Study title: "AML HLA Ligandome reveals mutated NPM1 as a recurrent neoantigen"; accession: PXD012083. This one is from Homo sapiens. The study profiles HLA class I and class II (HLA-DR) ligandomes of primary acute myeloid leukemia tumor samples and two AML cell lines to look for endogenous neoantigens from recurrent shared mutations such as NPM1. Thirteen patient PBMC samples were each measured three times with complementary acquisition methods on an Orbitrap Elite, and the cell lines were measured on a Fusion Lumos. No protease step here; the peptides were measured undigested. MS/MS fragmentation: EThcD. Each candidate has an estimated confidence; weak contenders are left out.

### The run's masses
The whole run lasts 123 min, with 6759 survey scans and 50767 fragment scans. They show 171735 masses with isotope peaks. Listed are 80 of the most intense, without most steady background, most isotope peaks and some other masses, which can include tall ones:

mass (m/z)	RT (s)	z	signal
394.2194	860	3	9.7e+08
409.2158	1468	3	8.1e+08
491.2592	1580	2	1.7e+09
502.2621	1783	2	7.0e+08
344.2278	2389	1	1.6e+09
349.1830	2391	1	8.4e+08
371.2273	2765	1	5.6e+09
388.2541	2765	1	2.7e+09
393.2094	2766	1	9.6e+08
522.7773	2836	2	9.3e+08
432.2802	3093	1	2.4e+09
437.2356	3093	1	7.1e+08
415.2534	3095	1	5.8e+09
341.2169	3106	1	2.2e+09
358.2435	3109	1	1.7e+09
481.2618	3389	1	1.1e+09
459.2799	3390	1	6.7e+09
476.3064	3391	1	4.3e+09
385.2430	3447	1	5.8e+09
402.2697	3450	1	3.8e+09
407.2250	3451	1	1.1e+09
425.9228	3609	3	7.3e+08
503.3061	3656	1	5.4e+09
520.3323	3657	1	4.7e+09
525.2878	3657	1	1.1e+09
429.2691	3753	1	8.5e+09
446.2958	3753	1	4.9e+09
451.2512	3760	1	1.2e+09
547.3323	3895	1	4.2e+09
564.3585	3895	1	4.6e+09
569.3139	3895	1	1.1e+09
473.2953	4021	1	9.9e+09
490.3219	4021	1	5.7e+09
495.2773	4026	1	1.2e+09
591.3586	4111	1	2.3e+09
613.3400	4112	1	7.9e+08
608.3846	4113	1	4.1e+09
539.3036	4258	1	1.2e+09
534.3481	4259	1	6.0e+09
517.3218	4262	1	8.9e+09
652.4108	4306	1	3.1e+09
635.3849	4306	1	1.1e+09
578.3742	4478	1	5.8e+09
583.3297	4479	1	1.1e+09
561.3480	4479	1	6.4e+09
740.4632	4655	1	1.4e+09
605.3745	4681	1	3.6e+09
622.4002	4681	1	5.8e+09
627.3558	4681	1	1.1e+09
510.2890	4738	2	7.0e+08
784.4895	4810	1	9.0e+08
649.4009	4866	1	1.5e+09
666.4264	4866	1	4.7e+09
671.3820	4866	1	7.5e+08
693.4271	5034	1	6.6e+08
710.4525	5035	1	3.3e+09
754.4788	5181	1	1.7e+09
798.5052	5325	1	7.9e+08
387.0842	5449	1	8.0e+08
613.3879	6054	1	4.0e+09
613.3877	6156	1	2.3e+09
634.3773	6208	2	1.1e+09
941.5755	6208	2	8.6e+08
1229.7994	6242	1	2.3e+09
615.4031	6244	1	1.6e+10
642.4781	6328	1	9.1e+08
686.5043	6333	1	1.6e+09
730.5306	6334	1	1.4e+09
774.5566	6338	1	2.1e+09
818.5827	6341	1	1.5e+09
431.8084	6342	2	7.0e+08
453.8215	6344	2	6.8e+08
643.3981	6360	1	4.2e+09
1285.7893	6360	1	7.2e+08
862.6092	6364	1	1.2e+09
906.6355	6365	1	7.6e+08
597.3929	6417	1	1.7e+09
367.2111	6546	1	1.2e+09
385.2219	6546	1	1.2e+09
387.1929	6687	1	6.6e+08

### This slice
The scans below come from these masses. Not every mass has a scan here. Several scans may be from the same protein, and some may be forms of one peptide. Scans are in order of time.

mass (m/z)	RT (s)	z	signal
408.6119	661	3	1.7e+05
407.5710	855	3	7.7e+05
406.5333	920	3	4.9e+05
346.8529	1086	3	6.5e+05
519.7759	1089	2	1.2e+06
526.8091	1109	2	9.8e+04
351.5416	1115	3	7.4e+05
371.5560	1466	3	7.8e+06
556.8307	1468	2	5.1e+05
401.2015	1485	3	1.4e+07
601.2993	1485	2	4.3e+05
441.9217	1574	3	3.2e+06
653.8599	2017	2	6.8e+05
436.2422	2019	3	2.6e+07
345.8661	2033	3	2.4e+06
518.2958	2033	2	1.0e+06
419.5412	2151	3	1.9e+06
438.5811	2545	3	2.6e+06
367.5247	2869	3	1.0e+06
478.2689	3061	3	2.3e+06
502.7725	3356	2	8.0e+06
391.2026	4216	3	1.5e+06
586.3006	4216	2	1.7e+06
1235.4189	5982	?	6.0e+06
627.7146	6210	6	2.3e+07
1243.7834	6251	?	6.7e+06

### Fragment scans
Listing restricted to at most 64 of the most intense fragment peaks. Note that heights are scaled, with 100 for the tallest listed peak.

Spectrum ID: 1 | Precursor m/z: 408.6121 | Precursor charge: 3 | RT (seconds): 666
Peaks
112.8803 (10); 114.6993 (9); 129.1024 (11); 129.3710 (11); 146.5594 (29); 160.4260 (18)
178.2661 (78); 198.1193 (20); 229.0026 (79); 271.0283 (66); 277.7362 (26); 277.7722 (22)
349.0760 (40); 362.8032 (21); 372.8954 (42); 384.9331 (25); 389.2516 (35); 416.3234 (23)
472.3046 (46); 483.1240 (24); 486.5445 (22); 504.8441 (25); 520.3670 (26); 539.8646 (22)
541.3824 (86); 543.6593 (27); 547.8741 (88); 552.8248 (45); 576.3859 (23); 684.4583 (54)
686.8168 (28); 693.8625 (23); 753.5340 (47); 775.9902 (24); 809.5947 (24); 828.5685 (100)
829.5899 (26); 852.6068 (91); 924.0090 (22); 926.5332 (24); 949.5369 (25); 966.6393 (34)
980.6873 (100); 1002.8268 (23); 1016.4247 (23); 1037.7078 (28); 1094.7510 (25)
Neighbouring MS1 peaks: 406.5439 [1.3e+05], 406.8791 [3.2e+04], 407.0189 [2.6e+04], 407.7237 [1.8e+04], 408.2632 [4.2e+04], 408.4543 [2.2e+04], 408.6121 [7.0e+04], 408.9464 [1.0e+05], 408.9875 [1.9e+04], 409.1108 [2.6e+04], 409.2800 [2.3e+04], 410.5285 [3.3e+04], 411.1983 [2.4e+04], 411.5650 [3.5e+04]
Proposed sequence: APVKKLVVKGGK
Assignment confidence: confident
From: Large ribosomal subunit protein eL22 (RPL22, P35268)
Annotation: 129.1024 -> y1-H2O | 384.9331 -> y11³⁺ | 389.2516 -> y4 | 472.3046 -> z5 | 520.3670 -> z10²⁺ | 541.3824 -> c5 | 547.8741 -> c11²⁺ | 684.4583 -> z7 | 753.5340 -> c7 | 828.5685 -> y8 | 852.6068 -> c8 | 980.6873 -> c9 | 1037.7078 -> c10 | 1094.7510 -> c11

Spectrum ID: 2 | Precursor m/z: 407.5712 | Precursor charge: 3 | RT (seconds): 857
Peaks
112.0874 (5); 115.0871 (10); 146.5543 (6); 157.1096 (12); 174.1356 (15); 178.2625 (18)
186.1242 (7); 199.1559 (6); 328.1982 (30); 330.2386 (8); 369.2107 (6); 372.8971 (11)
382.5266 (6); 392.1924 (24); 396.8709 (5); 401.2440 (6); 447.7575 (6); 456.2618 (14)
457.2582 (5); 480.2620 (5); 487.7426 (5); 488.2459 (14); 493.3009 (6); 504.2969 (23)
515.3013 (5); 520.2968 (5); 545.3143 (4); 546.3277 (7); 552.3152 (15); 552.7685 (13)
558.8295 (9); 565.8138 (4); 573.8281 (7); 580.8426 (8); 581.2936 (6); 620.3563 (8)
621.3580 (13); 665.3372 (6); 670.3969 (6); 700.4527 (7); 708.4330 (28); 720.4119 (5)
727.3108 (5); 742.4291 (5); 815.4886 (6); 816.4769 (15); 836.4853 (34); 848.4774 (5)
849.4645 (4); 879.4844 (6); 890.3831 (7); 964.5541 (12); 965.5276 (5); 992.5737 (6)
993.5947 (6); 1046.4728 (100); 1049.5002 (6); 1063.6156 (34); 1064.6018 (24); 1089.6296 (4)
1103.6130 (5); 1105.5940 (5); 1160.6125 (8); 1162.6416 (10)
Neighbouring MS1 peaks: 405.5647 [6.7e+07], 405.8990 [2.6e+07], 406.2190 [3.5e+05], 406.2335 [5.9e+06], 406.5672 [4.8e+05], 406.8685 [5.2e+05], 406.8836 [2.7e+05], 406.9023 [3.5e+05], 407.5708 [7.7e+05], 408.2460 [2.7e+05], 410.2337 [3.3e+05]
Proposed sequence: NVIHARQQVR
Assignment confidence: confident
From: AP-2 complex subunit mu (AP2M1, Q96CW1)
Annotation: 112.0874 -> Imm-R-NH3 | 157.1096 -> y1-H2O | 186.1242 -> a2 | 447.7575 -> y7²⁺ | 504.2969 -> y8²⁺ | 545.3143 -> y9-NH3²⁺ | 552.3152 -> c5 | 670.3969 -> z5 | 708.4330 -> c6 | 836.4853 -> c7 | 964.5541 -> c8 | 992.5737 -> z8+H | 1063.6156 -> c9 | 1089.6296 -> y9-NH3

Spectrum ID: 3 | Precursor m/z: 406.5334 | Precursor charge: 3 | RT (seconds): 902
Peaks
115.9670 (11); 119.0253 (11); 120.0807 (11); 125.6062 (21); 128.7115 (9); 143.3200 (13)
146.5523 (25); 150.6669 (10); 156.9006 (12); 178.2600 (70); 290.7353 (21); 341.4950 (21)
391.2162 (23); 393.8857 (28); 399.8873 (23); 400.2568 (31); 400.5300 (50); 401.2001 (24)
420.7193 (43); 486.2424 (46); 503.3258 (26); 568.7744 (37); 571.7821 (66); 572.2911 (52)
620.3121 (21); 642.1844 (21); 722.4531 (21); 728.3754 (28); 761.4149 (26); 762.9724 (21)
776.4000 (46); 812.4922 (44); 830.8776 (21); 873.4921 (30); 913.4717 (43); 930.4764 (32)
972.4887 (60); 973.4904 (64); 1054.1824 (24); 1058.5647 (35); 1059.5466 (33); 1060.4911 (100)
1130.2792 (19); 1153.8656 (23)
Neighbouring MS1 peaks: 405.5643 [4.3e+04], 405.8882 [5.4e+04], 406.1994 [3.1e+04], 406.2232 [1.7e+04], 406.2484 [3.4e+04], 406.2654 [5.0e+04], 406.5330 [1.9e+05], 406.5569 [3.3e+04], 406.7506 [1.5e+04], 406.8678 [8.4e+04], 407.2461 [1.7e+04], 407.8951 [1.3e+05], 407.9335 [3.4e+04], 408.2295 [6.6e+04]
Proposed sequence: ETFPQRHM(ox)R
Assignment confidence: confident
From: Zinc finger protein RFP (TRIM27, P14373)
Annotation: 120.0807 -> Imm-F | 400.5300 -> precursor-H2O³⁺ | 420.7193 -> y6²⁺ | 486.2424 -> z7²⁺ | 620.3121 -> c5 | 776.4000 -> c6 | 913.4717 -> c7 | 972.4887 -> z7+H | 973.4904 -> z7+H isotope | 1060.4911 -> c8

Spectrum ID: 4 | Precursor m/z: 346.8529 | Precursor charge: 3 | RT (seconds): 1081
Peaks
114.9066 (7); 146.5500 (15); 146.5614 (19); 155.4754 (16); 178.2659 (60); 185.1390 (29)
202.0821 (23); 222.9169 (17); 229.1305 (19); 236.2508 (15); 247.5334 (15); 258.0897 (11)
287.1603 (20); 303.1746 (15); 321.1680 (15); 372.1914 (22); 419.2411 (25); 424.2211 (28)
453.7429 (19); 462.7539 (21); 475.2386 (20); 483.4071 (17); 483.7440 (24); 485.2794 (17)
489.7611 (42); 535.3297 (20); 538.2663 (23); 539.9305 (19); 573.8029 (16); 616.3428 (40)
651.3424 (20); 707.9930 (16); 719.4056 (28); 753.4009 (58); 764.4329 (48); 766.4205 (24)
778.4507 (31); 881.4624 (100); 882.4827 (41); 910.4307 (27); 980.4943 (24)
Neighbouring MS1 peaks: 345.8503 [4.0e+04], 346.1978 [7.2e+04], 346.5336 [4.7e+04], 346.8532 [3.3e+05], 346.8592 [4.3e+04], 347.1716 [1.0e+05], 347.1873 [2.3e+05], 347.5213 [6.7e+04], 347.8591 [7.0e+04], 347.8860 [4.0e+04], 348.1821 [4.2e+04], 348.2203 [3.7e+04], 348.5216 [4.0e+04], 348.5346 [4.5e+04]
Proposed sequence: NSGLINHQR
Assignment confidence: confident
From: Zinc finger protein 24 (ZNF24, P17028)
Annotation: 202.0821 -> b2 | 287.1603 -> z2 | 303.1746 -> y2 | 372.1914 -> b4 | 419.2411 -> y7²⁺ | 424.2211 -> z3 | 453.7429 -> y8-H2O²⁺ | 462.7539 -> y8²⁺ | 485.2794 -> b5 | 538.2663 -> z4 | 616.3428 -> c6 | 651.3424 -> z5 | 753.4009 -> c7 | 764.4329 -> z6 | 881.4624 -> c8

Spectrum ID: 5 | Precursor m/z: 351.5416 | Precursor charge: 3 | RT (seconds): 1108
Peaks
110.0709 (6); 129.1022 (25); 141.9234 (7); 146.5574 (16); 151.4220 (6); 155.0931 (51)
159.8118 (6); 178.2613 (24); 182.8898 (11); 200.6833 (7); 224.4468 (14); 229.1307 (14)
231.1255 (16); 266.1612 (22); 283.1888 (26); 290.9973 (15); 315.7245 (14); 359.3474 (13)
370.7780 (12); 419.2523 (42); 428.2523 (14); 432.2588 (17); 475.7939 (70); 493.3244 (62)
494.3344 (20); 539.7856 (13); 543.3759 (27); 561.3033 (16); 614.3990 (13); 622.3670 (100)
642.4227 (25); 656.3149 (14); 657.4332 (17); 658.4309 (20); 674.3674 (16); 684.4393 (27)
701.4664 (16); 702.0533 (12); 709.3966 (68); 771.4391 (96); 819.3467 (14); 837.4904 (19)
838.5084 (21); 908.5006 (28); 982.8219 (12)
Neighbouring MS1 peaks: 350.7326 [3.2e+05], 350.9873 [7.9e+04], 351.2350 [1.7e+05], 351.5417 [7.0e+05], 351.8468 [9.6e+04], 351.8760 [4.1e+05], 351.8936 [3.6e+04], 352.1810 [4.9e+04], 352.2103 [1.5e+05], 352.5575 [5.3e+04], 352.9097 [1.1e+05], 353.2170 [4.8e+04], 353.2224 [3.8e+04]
Proposed sequence: KHIPESKLT
Assignment confidence: confident
From: Mitochondrial proton/calcium exchanger protein (LETM1, O95202)
Annotation: 110.0709 -> Imm-H | 266.1612 -> b2 | 283.1888 -> c2 | 419.2523 -> c7²⁺ | 432.2588 -> z4 | 475.7939 -> c8²⁺ | 493.3244 -> c4 | 561.3033 -> z5 | 622.3670 -> c5 | 674.3674 -> y6 | 709.3966 -> c6 | 771.4391 -> z7 | 837.4904 -> c7 | 908.5006 -> z8

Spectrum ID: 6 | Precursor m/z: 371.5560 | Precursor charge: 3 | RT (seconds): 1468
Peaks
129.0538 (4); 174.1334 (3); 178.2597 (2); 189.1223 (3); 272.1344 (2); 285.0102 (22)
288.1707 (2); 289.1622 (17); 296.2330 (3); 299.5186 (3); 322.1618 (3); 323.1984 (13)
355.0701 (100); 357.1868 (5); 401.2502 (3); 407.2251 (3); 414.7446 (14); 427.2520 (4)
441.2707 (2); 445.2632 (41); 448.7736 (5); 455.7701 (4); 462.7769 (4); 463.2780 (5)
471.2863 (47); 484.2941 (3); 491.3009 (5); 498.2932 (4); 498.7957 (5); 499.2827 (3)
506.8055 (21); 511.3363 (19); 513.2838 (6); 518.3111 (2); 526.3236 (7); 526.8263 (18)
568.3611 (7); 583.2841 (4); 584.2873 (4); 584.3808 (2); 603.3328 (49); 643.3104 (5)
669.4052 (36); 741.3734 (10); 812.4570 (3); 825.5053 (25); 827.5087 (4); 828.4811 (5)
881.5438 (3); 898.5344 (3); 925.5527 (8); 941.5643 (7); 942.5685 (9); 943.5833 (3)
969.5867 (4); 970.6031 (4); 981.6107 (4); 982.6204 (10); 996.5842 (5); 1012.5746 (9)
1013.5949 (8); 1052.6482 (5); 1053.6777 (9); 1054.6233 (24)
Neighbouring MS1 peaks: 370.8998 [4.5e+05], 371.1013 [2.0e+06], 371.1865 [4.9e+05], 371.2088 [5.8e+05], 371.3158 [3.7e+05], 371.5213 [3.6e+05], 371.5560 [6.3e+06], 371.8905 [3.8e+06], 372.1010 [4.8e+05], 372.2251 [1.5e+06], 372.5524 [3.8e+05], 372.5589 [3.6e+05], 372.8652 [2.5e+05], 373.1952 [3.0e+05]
Proposed sequence: DRRTGKPIAV
Assignment confidence: confident
From: Cold shock domain-containing protein E1 (CSDE1, O75534)
Annotation: 189.1223 -> y2 | 272.1344 -> b2 | 289.1622 -> c2 | 414.7446 -> c7²⁺ | 445.2632 -> c3 | 462.7769 -> b8²⁺ | 471.2863 -> c8²⁺ | 498.2932 -> b9²⁺ | 498.7957 -> b9²⁺ isotope | 506.8055 -> c9²⁺ | 511.3363 -> z5 | 568.3611 -> z6 | 584.3808 -> y6 | 603.3328 -> c5 | 669.4052 -> z7 | 825.5053 -> z8 | 828.4811 -> c7 | 941.5643 -> c8 | 981.6107 -> z9 | 982.6204 -> z9+H

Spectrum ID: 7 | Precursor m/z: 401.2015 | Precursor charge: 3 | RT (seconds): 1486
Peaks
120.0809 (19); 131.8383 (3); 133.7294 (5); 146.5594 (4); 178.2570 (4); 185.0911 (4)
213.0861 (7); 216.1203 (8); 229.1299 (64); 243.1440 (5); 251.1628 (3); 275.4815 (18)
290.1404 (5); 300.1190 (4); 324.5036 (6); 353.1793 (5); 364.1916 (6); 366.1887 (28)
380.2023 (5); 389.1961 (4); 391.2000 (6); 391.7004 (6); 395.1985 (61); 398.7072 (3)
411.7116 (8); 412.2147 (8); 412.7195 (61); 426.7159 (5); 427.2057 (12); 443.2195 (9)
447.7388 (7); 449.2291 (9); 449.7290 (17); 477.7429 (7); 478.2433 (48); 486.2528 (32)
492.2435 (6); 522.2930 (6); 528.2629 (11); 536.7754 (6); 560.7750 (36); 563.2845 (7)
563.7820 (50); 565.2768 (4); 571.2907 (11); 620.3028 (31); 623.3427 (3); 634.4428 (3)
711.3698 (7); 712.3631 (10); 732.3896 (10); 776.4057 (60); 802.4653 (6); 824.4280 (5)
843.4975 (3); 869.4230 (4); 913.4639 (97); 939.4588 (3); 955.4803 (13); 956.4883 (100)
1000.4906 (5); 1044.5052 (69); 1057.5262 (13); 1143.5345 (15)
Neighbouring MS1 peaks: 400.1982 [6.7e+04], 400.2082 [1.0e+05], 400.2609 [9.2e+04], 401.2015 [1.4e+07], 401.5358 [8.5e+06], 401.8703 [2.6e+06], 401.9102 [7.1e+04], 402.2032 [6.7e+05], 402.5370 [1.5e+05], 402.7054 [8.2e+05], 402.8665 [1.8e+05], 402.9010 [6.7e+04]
Relative to scan 3, the neutral mass is about 16.00 Da lighter. The peaks in common include scan 3's c5, c6 and c7. Moved by the same mass, divided by the ion's charge: that scan's c8 to 1044.5052, y6²⁺ to 412.7195, z7²⁺ to 478.2433.
Proposed sequence: ETFPQRHMR
Assignment confidence: confident
From: Zinc finger protein RFP (TRIM27, P14373)
Annotation: 120.0809 -> Imm-F | 213.0861 -> b2-H2O | 275.4815 -> y6³⁺ | 290.1404 -> z2 | 324.5036 -> y7³⁺ | 364.1916 -> y5²⁺ | 412.7195 -> y6²⁺ | 443.2195 -> y3 | 477.7429 -> y7-NH3²⁺ | 478.2433 -> z7²⁺ | 486.2528 -> y7²⁺ | 492.2435 -> c4 | 528.2629 -> y8-NH3²⁺ | 536.7754 -> y8²⁺ | 620.3028 -> c5 | 712.3631 -> z5+H | 776.4057 -> c6 | 824.4280 -> y6 | 913.4639 -> c7 | 955.4803 -> z7 | 956.4883 -> z7+H | 1044.5052 -> c8

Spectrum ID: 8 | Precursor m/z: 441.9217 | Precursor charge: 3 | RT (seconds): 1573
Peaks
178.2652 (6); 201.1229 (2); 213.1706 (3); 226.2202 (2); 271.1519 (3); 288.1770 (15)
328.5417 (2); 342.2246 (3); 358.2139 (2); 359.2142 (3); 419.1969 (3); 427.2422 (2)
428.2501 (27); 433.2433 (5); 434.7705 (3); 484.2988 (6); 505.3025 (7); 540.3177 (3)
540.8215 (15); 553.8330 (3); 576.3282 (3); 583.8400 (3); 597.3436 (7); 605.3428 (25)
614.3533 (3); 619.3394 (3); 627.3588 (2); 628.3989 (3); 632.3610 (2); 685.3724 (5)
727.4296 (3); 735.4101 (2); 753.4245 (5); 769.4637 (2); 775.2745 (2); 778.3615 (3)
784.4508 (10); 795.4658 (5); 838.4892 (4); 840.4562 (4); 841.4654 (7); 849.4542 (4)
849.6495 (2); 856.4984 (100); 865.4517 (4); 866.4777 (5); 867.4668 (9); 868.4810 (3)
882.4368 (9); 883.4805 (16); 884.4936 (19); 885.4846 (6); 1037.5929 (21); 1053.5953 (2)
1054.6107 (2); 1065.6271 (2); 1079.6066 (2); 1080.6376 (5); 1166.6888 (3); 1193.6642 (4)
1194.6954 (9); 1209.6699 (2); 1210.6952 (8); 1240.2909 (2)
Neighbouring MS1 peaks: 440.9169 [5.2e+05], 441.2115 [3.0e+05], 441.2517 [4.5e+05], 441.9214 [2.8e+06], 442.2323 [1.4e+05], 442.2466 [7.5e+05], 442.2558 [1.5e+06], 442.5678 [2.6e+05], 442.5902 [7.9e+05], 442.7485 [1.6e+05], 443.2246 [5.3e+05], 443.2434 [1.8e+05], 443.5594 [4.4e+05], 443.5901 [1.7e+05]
Proposed sequence: NRVPRSGKPAEL
Assignment confidence: confident
From: Transketolase (TKT, P29401)
Annotation: 271.1519 -> b2 | 288.1770 -> c2 | 342.2246 -> a3 | 484.2988 -> c4 | 505.3025 -> c9²⁺ | 540.8215 -> c10²⁺ | 597.3436 -> z11²⁺ | 605.3428 -> c11²⁺ | 614.3533 -> y6 | 685.3724 -> z7 | 727.4296 -> c6 | 784.4508 -> c7 | 840.4562 -> y8-NH3 | 841.4654 -> z8 | 1037.5929 -> z10 | 1053.5953 -> y10 | 1080.6376 -> c10 | 1193.6642 -> z11 | 1194.6954 -> z11+H | 1209.6699 -> c11

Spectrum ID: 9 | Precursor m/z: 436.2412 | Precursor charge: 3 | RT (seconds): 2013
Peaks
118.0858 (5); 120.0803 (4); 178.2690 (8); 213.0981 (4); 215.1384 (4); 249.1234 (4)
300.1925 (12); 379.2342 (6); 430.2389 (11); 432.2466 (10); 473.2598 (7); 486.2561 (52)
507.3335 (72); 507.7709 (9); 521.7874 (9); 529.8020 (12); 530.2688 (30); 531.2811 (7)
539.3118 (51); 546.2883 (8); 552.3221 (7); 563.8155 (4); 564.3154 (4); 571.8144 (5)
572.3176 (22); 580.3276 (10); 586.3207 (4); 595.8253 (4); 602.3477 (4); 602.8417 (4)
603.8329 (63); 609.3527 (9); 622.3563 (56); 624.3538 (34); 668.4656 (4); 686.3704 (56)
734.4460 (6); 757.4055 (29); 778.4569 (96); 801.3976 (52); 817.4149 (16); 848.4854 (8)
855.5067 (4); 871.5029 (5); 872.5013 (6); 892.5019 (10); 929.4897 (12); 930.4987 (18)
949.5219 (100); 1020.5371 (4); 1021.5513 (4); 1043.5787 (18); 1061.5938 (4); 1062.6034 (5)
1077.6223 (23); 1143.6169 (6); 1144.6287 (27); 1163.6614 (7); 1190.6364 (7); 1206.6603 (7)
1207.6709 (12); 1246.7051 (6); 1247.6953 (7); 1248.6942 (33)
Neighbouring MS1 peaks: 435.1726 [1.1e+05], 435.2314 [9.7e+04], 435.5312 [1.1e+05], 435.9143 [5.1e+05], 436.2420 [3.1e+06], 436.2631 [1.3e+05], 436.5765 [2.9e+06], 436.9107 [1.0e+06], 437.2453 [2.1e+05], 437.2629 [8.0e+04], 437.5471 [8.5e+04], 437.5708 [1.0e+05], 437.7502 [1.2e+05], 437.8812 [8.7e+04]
Proposed sequence: FTIKDRNGKEV
Assignment confidence: confident
From: Cold shock domain-containing protein E1 (CSDE1, O75534)
Annotation: 118.0858 -> y1 | 120.0803 -> Imm-F | 215.1384 -> int TI | 249.1234 -> b2 | 379.2342 -> c3 | 430.2389 -> precursor-H2O³⁺ | 432.2466 -> y4 | 473.2598 -> y8²⁺ | 507.3335 -> c4 | 521.7874 -> z9²⁺ | 529.8020 -> y9²⁺ | 530.2688 -> z5 | 531.2811 -> z5+H | 539.3118 -> c9²⁺ | 546.2883 -> y5 | 571.8144 -> y10-NH3²⁺ | 572.3176 -> z10²⁺ | 580.3276 -> y10²⁺ | 586.3207 -> b10-H2O²⁺ | 603.8329 -> c10²⁺ | 622.3563 -> c5 | 686.3704 -> z6 | 778.4569 -> c6 | 801.3976 -> z7 | 817.4149 -> y7 | 892.5019 -> c7 | 929.4897 -> z8 | 930.4987 -> z8+H | 949.5219 -> c8 | 1043.5787 -> z9+H | 1077.6223 -> c9 | 1143.6169 -> z10 | 1144.6287 -> z10+H | 1206.6603 -> c10

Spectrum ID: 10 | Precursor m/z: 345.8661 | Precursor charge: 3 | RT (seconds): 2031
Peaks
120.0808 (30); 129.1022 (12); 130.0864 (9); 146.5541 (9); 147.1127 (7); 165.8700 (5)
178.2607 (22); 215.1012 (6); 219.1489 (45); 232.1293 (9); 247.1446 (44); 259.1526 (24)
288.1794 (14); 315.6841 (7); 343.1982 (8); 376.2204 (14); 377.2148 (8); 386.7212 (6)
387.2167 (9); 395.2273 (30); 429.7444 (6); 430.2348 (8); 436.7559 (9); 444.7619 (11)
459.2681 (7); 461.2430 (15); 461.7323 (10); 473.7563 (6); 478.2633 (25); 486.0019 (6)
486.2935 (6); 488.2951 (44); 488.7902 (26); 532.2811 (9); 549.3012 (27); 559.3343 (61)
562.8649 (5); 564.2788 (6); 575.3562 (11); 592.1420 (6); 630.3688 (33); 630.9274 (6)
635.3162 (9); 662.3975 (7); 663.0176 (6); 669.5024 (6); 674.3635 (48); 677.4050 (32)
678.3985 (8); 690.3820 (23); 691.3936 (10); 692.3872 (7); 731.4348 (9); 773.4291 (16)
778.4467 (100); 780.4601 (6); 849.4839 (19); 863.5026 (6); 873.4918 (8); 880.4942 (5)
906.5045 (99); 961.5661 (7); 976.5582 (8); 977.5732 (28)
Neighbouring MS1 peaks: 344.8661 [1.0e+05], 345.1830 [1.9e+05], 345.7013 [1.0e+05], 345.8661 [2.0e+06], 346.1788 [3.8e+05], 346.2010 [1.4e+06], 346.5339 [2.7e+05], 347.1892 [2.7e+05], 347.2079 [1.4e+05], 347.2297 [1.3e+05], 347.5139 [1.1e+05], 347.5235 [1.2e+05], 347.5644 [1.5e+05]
Proposed sequence: FVVDAKTAGK
Assignment confidence: confident
From: Filamin-B (FLNB, O75369)
Annotation: 120.0808 -> Imm-F | 129.1022 -> y1-H2O | 130.0864 -> y1-NH3 | 147.1127 -> y1 | 215.1012 -> int VD | 219.1489 -> a2 | 247.1446 -> b2 | 259.1526 -> z3 | 288.1794 -> y6²⁺ | 376.2204 -> y4 | 387.2167 -> z8²⁺ | 395.2273 -> y8²⁺ | 436.7559 -> z9²⁺ | 444.7619 -> y9²⁺ | 461.2430 -> b4 | 478.2633 -> c4 | 488.2951 -> z5 | 532.2811 -> b5 | 549.3012 -> c5 | 559.3343 -> z6 | 575.3562 -> y6 | 674.3635 -> z7 | 677.4050 -> c6 | 690.3820 -> y7 | 773.4291 -> z8 | 778.4467 -> c7 | 849.4839 -> c8 | 906.5045 -> c9

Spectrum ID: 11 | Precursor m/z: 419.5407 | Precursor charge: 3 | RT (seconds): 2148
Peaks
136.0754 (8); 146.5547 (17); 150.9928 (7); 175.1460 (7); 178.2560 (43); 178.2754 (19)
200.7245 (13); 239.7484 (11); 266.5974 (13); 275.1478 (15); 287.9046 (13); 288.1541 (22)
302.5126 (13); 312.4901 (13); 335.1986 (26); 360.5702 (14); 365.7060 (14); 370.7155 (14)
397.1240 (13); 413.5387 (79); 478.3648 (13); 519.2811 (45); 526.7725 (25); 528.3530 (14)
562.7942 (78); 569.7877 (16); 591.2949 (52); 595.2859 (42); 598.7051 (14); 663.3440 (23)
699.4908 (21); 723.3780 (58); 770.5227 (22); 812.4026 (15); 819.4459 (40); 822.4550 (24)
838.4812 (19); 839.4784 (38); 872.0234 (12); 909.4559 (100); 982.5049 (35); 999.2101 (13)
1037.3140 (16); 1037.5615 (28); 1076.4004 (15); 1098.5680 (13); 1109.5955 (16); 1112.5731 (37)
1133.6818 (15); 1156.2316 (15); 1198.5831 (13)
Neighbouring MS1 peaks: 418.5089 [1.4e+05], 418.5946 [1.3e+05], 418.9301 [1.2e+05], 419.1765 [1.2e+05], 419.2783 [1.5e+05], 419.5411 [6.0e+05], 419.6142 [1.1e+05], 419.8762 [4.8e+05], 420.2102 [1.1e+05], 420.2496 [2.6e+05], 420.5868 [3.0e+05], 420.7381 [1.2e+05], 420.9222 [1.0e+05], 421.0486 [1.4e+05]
Proposed sequence: EEYRKWKSM
Assignment confidence: confident
From: Mediator of RNA polymerase II transcription subunit 23 (MED23, Q9ULK4)
Annotation: 136.0754 -> Imm-Y | 413.5387 -> precursor-H2O³⁺ | 519.2811 -> c7²⁺ | 562.7942 -> c8²⁺ | 595.2859 -> c4 | 663.3440 -> z5 | 723.3780 -> c5 | 819.4459 -> z6 | 909.4559 -> c6 | 982.5049 -> z7 | 1037.5615 -> c7

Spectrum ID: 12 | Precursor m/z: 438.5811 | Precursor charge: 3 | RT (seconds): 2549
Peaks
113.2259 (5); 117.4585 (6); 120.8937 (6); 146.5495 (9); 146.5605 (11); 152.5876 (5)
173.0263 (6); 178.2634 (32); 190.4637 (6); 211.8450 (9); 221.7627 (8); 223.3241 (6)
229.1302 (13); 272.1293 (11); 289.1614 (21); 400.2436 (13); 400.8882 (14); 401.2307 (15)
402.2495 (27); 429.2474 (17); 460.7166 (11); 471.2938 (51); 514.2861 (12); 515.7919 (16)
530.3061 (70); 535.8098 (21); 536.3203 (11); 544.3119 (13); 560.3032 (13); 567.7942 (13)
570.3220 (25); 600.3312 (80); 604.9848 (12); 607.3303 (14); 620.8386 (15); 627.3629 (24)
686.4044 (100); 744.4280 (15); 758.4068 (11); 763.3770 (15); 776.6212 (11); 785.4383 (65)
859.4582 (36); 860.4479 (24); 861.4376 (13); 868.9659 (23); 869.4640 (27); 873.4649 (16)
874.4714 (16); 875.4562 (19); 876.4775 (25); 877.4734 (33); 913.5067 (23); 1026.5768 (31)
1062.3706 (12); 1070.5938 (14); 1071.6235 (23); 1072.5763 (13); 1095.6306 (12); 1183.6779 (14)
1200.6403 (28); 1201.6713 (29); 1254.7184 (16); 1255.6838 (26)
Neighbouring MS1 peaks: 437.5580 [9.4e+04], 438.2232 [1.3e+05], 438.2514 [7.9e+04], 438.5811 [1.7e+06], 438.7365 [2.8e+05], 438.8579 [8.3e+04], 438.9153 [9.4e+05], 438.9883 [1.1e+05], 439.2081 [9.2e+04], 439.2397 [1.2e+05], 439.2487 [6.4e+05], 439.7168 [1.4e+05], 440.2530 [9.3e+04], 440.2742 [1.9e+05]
Proposed sequence: DRLQRRVEEL
Assignment confidence: confident
From: E3 ubiquitin-protein ligase BRE1B (RNF40, O75150)
Annotation: 289.1614 -> c2 | 401.2307 -> y6²⁺ | 402.2495 -> c3 | 471.2938 -> c7²⁺ | 530.3061 -> c4 | 535.8098 -> c8²⁺ | 600.3312 -> c9²⁺ | 686.4044 -> c5 | 785.4383 -> z6 | 913.5067 -> z7 | 1026.5768 -> z8

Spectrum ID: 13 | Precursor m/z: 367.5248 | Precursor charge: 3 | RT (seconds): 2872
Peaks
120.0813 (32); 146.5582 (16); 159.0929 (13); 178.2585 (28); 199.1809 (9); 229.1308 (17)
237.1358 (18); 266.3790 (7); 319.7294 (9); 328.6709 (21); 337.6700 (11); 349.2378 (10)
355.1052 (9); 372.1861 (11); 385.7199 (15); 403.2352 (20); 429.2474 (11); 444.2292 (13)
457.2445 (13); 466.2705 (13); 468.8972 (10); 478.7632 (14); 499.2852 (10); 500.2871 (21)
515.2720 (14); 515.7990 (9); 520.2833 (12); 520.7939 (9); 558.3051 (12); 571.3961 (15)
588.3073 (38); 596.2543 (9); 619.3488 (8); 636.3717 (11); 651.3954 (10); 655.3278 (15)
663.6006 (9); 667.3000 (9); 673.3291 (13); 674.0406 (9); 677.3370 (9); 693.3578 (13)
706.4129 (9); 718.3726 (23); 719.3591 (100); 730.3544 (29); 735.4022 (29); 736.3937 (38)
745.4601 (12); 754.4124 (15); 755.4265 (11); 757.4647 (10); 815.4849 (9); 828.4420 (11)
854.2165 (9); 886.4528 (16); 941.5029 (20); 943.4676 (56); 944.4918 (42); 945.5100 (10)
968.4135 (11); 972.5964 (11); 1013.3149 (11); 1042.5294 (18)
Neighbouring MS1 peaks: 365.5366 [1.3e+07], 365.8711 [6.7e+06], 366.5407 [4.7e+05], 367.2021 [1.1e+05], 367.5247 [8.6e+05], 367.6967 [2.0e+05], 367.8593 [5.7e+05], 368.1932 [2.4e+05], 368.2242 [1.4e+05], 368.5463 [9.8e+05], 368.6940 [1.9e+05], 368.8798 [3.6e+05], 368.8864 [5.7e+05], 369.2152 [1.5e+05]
Proposed sequence: SGWIPDGRGR
Assignment confidence: confident
From: Sodium channel modifier 1 (SCNM1, Q9BWG6)
Annotation: 159.0929 -> Imm-W | 385.7199 -> y7²⁺ | 429.2474 -> z4 | 444.2292 -> b4 | 478.7632 -> y8²⁺ | 558.3051 -> c5 | 673.3291 -> c6 | 730.3544 -> c7 | 754.4124 -> z7 | 886.4528 -> c8 | 941.5029 -> z8+H | 943.4676 -> c9

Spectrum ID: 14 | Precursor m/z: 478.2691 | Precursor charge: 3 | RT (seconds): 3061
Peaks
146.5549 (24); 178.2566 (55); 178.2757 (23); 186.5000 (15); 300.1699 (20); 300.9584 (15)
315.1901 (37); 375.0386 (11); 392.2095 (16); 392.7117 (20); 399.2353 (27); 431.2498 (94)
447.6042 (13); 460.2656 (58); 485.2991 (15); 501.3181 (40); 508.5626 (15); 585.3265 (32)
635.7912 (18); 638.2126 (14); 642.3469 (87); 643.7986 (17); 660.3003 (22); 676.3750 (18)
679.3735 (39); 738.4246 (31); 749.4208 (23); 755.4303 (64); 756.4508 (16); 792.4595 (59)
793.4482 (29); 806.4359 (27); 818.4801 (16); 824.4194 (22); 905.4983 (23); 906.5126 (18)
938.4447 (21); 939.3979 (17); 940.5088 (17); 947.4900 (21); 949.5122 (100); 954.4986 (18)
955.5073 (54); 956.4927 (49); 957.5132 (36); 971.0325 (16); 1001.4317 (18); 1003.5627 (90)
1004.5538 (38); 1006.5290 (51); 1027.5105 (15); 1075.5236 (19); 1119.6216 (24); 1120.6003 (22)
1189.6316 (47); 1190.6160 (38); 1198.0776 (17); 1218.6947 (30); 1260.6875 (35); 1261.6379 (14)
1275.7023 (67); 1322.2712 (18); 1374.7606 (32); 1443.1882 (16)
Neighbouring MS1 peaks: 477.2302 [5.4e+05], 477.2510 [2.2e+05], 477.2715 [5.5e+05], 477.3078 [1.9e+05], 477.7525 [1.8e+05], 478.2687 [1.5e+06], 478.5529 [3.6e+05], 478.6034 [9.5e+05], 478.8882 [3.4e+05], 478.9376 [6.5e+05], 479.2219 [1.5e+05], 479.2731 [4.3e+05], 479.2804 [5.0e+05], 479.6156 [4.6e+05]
Proposed sequence: RAWGPGLHGGIVGR
Assignment confidence: confident
From: Filamin-B (FLNB, O75369)
Annotation: 315.1901 -> z3 | 431.2498 -> c3 | 485.2991 -> z5 | 501.3181 -> y5 | 585.3265 -> c5 | 642.3469 -> c6 | 679.3735 -> z7 | 755.4303 -> c7 | 792.4595 -> z8 | 949.5122 -> c9 | 1003.5627 -> z11 | 1006.5290 -> c10 | 1119.6216 -> c11 | 1189.6316 -> z12 | 1218.6947 -> c12 | 1260.6875 -> z13 | 1275.7023 -> c13

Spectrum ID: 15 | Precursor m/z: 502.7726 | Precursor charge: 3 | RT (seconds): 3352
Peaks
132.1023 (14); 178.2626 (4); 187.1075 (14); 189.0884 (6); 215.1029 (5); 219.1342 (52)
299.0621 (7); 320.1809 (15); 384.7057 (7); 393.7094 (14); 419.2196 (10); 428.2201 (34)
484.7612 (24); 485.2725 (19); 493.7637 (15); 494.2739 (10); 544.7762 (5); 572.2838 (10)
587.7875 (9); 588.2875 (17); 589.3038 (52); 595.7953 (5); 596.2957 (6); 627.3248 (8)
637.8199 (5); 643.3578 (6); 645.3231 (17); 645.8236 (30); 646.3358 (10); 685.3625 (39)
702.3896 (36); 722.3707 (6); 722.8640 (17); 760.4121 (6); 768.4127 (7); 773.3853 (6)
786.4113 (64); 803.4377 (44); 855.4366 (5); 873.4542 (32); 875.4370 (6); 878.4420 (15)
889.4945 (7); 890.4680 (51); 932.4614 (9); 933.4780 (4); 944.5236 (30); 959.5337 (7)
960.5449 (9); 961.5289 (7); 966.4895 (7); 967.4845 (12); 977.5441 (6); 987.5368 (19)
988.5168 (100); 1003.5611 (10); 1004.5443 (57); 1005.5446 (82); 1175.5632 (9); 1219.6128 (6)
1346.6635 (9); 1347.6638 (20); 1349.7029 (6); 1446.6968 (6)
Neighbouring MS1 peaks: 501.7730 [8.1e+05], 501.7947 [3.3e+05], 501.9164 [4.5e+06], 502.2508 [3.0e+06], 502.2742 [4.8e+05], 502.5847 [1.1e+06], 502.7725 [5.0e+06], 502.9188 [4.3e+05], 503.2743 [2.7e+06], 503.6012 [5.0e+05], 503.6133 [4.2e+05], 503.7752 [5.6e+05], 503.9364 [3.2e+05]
Proposed sequence: unidentified

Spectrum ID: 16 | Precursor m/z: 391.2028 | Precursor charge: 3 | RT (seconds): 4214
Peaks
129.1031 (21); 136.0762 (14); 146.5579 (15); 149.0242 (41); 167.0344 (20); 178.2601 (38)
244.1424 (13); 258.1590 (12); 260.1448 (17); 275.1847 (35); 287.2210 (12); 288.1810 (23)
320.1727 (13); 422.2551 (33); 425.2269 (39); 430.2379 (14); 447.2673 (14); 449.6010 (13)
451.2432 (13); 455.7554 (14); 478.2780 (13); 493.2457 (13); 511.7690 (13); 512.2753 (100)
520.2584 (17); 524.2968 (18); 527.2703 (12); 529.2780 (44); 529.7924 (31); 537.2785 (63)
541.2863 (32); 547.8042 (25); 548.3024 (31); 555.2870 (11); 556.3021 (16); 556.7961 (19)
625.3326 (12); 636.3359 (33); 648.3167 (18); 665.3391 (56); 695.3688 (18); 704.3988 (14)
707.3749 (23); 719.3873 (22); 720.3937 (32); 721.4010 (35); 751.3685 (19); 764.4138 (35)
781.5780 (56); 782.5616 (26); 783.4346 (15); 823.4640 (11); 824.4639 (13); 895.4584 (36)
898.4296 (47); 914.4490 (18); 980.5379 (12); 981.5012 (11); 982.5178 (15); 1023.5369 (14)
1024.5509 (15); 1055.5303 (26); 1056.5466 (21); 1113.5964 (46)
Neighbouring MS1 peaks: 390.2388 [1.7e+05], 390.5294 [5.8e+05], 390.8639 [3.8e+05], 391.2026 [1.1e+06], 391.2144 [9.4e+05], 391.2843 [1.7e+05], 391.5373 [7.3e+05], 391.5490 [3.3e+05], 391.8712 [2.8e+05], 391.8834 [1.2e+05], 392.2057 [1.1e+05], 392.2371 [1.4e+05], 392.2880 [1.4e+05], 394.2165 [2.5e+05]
Proposed sequence: TRFDQVMKF
Assignment confidence: confident
From: GPN-loop GTPase 1 (GPN1, Q9HCN4)
Annotation: 258.1590 -> b2 | 275.1847 -> c2 | 422.2551 -> c3 | 425.2269 -> y3 | 512.2753 -> c8²⁺ | 520.2584 -> b4 | 524.2968 -> y4 | 527.2703 -> y8-NH3²⁺ | 537.2785 -> c4 | 636.3359 -> z5 | 648.3167 -> b5 | 665.3391 -> c5 | 751.3685 -> z6 | 764.4138 -> c6 | 895.4584 -> c7 | 898.4296 -> z7 | 914.4490 -> y7 | 1023.5369 -> c8

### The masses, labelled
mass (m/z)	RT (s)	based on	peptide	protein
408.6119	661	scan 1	APVKKLVVKGGK	RPL22
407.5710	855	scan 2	NVIHARQQVR	AP2M1
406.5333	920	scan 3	ETFPQRHM(ox)R	TRIM27
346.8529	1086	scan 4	NSGLINHQR	ZNF24
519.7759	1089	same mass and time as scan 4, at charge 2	NSGLINHQR	ZNF24
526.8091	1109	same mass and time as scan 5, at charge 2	KHIPESKLT	LETM1
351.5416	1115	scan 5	KHIPESKLT	LETM1
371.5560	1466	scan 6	DRRTGKPIAV	CSDE1
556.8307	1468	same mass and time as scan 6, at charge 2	DRRTGKPIAV	CSDE1
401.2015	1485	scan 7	ETFPQRHMR	TRIM27
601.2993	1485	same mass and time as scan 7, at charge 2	ETFPQRHMR	TRIM27
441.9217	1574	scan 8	NRVPRSGKPAEL	TKT
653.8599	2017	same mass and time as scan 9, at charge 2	FTIKDRNGKEV	CSDE1
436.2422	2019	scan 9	FTIKDRNGKEV	CSDE1
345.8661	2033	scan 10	FVVDAKTAGK	FLNB
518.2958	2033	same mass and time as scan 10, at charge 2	FVVDAKTAGK	FLNB
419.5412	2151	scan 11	EEYRKWKSM	MED23
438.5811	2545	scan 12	DRLQRRVEEL	RNF40
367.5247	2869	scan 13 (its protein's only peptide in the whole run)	SGWIPDGRGR	SCNM1 (rests on one peptide)
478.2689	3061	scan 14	RAWGPGLHGGIVGR	FLNB
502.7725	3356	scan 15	no label	-
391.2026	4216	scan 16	TRFDQVMKF	GPN1
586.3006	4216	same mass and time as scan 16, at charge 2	TRFDQVMKF	GPN1
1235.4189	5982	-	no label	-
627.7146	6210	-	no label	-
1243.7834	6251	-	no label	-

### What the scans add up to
- Scans 6 and 9: 2 peptides of Cold shock domain-containing protein E1 (CSDE1, O75534). These scans cover residues 76-85 and 231-241 of its 798 residues.
- Scans 10 and 14: 2 peptides of Filamin-B (FLNB, O75369). These scans cover residues 553-566 and 1636-1645 of its 2602 residues.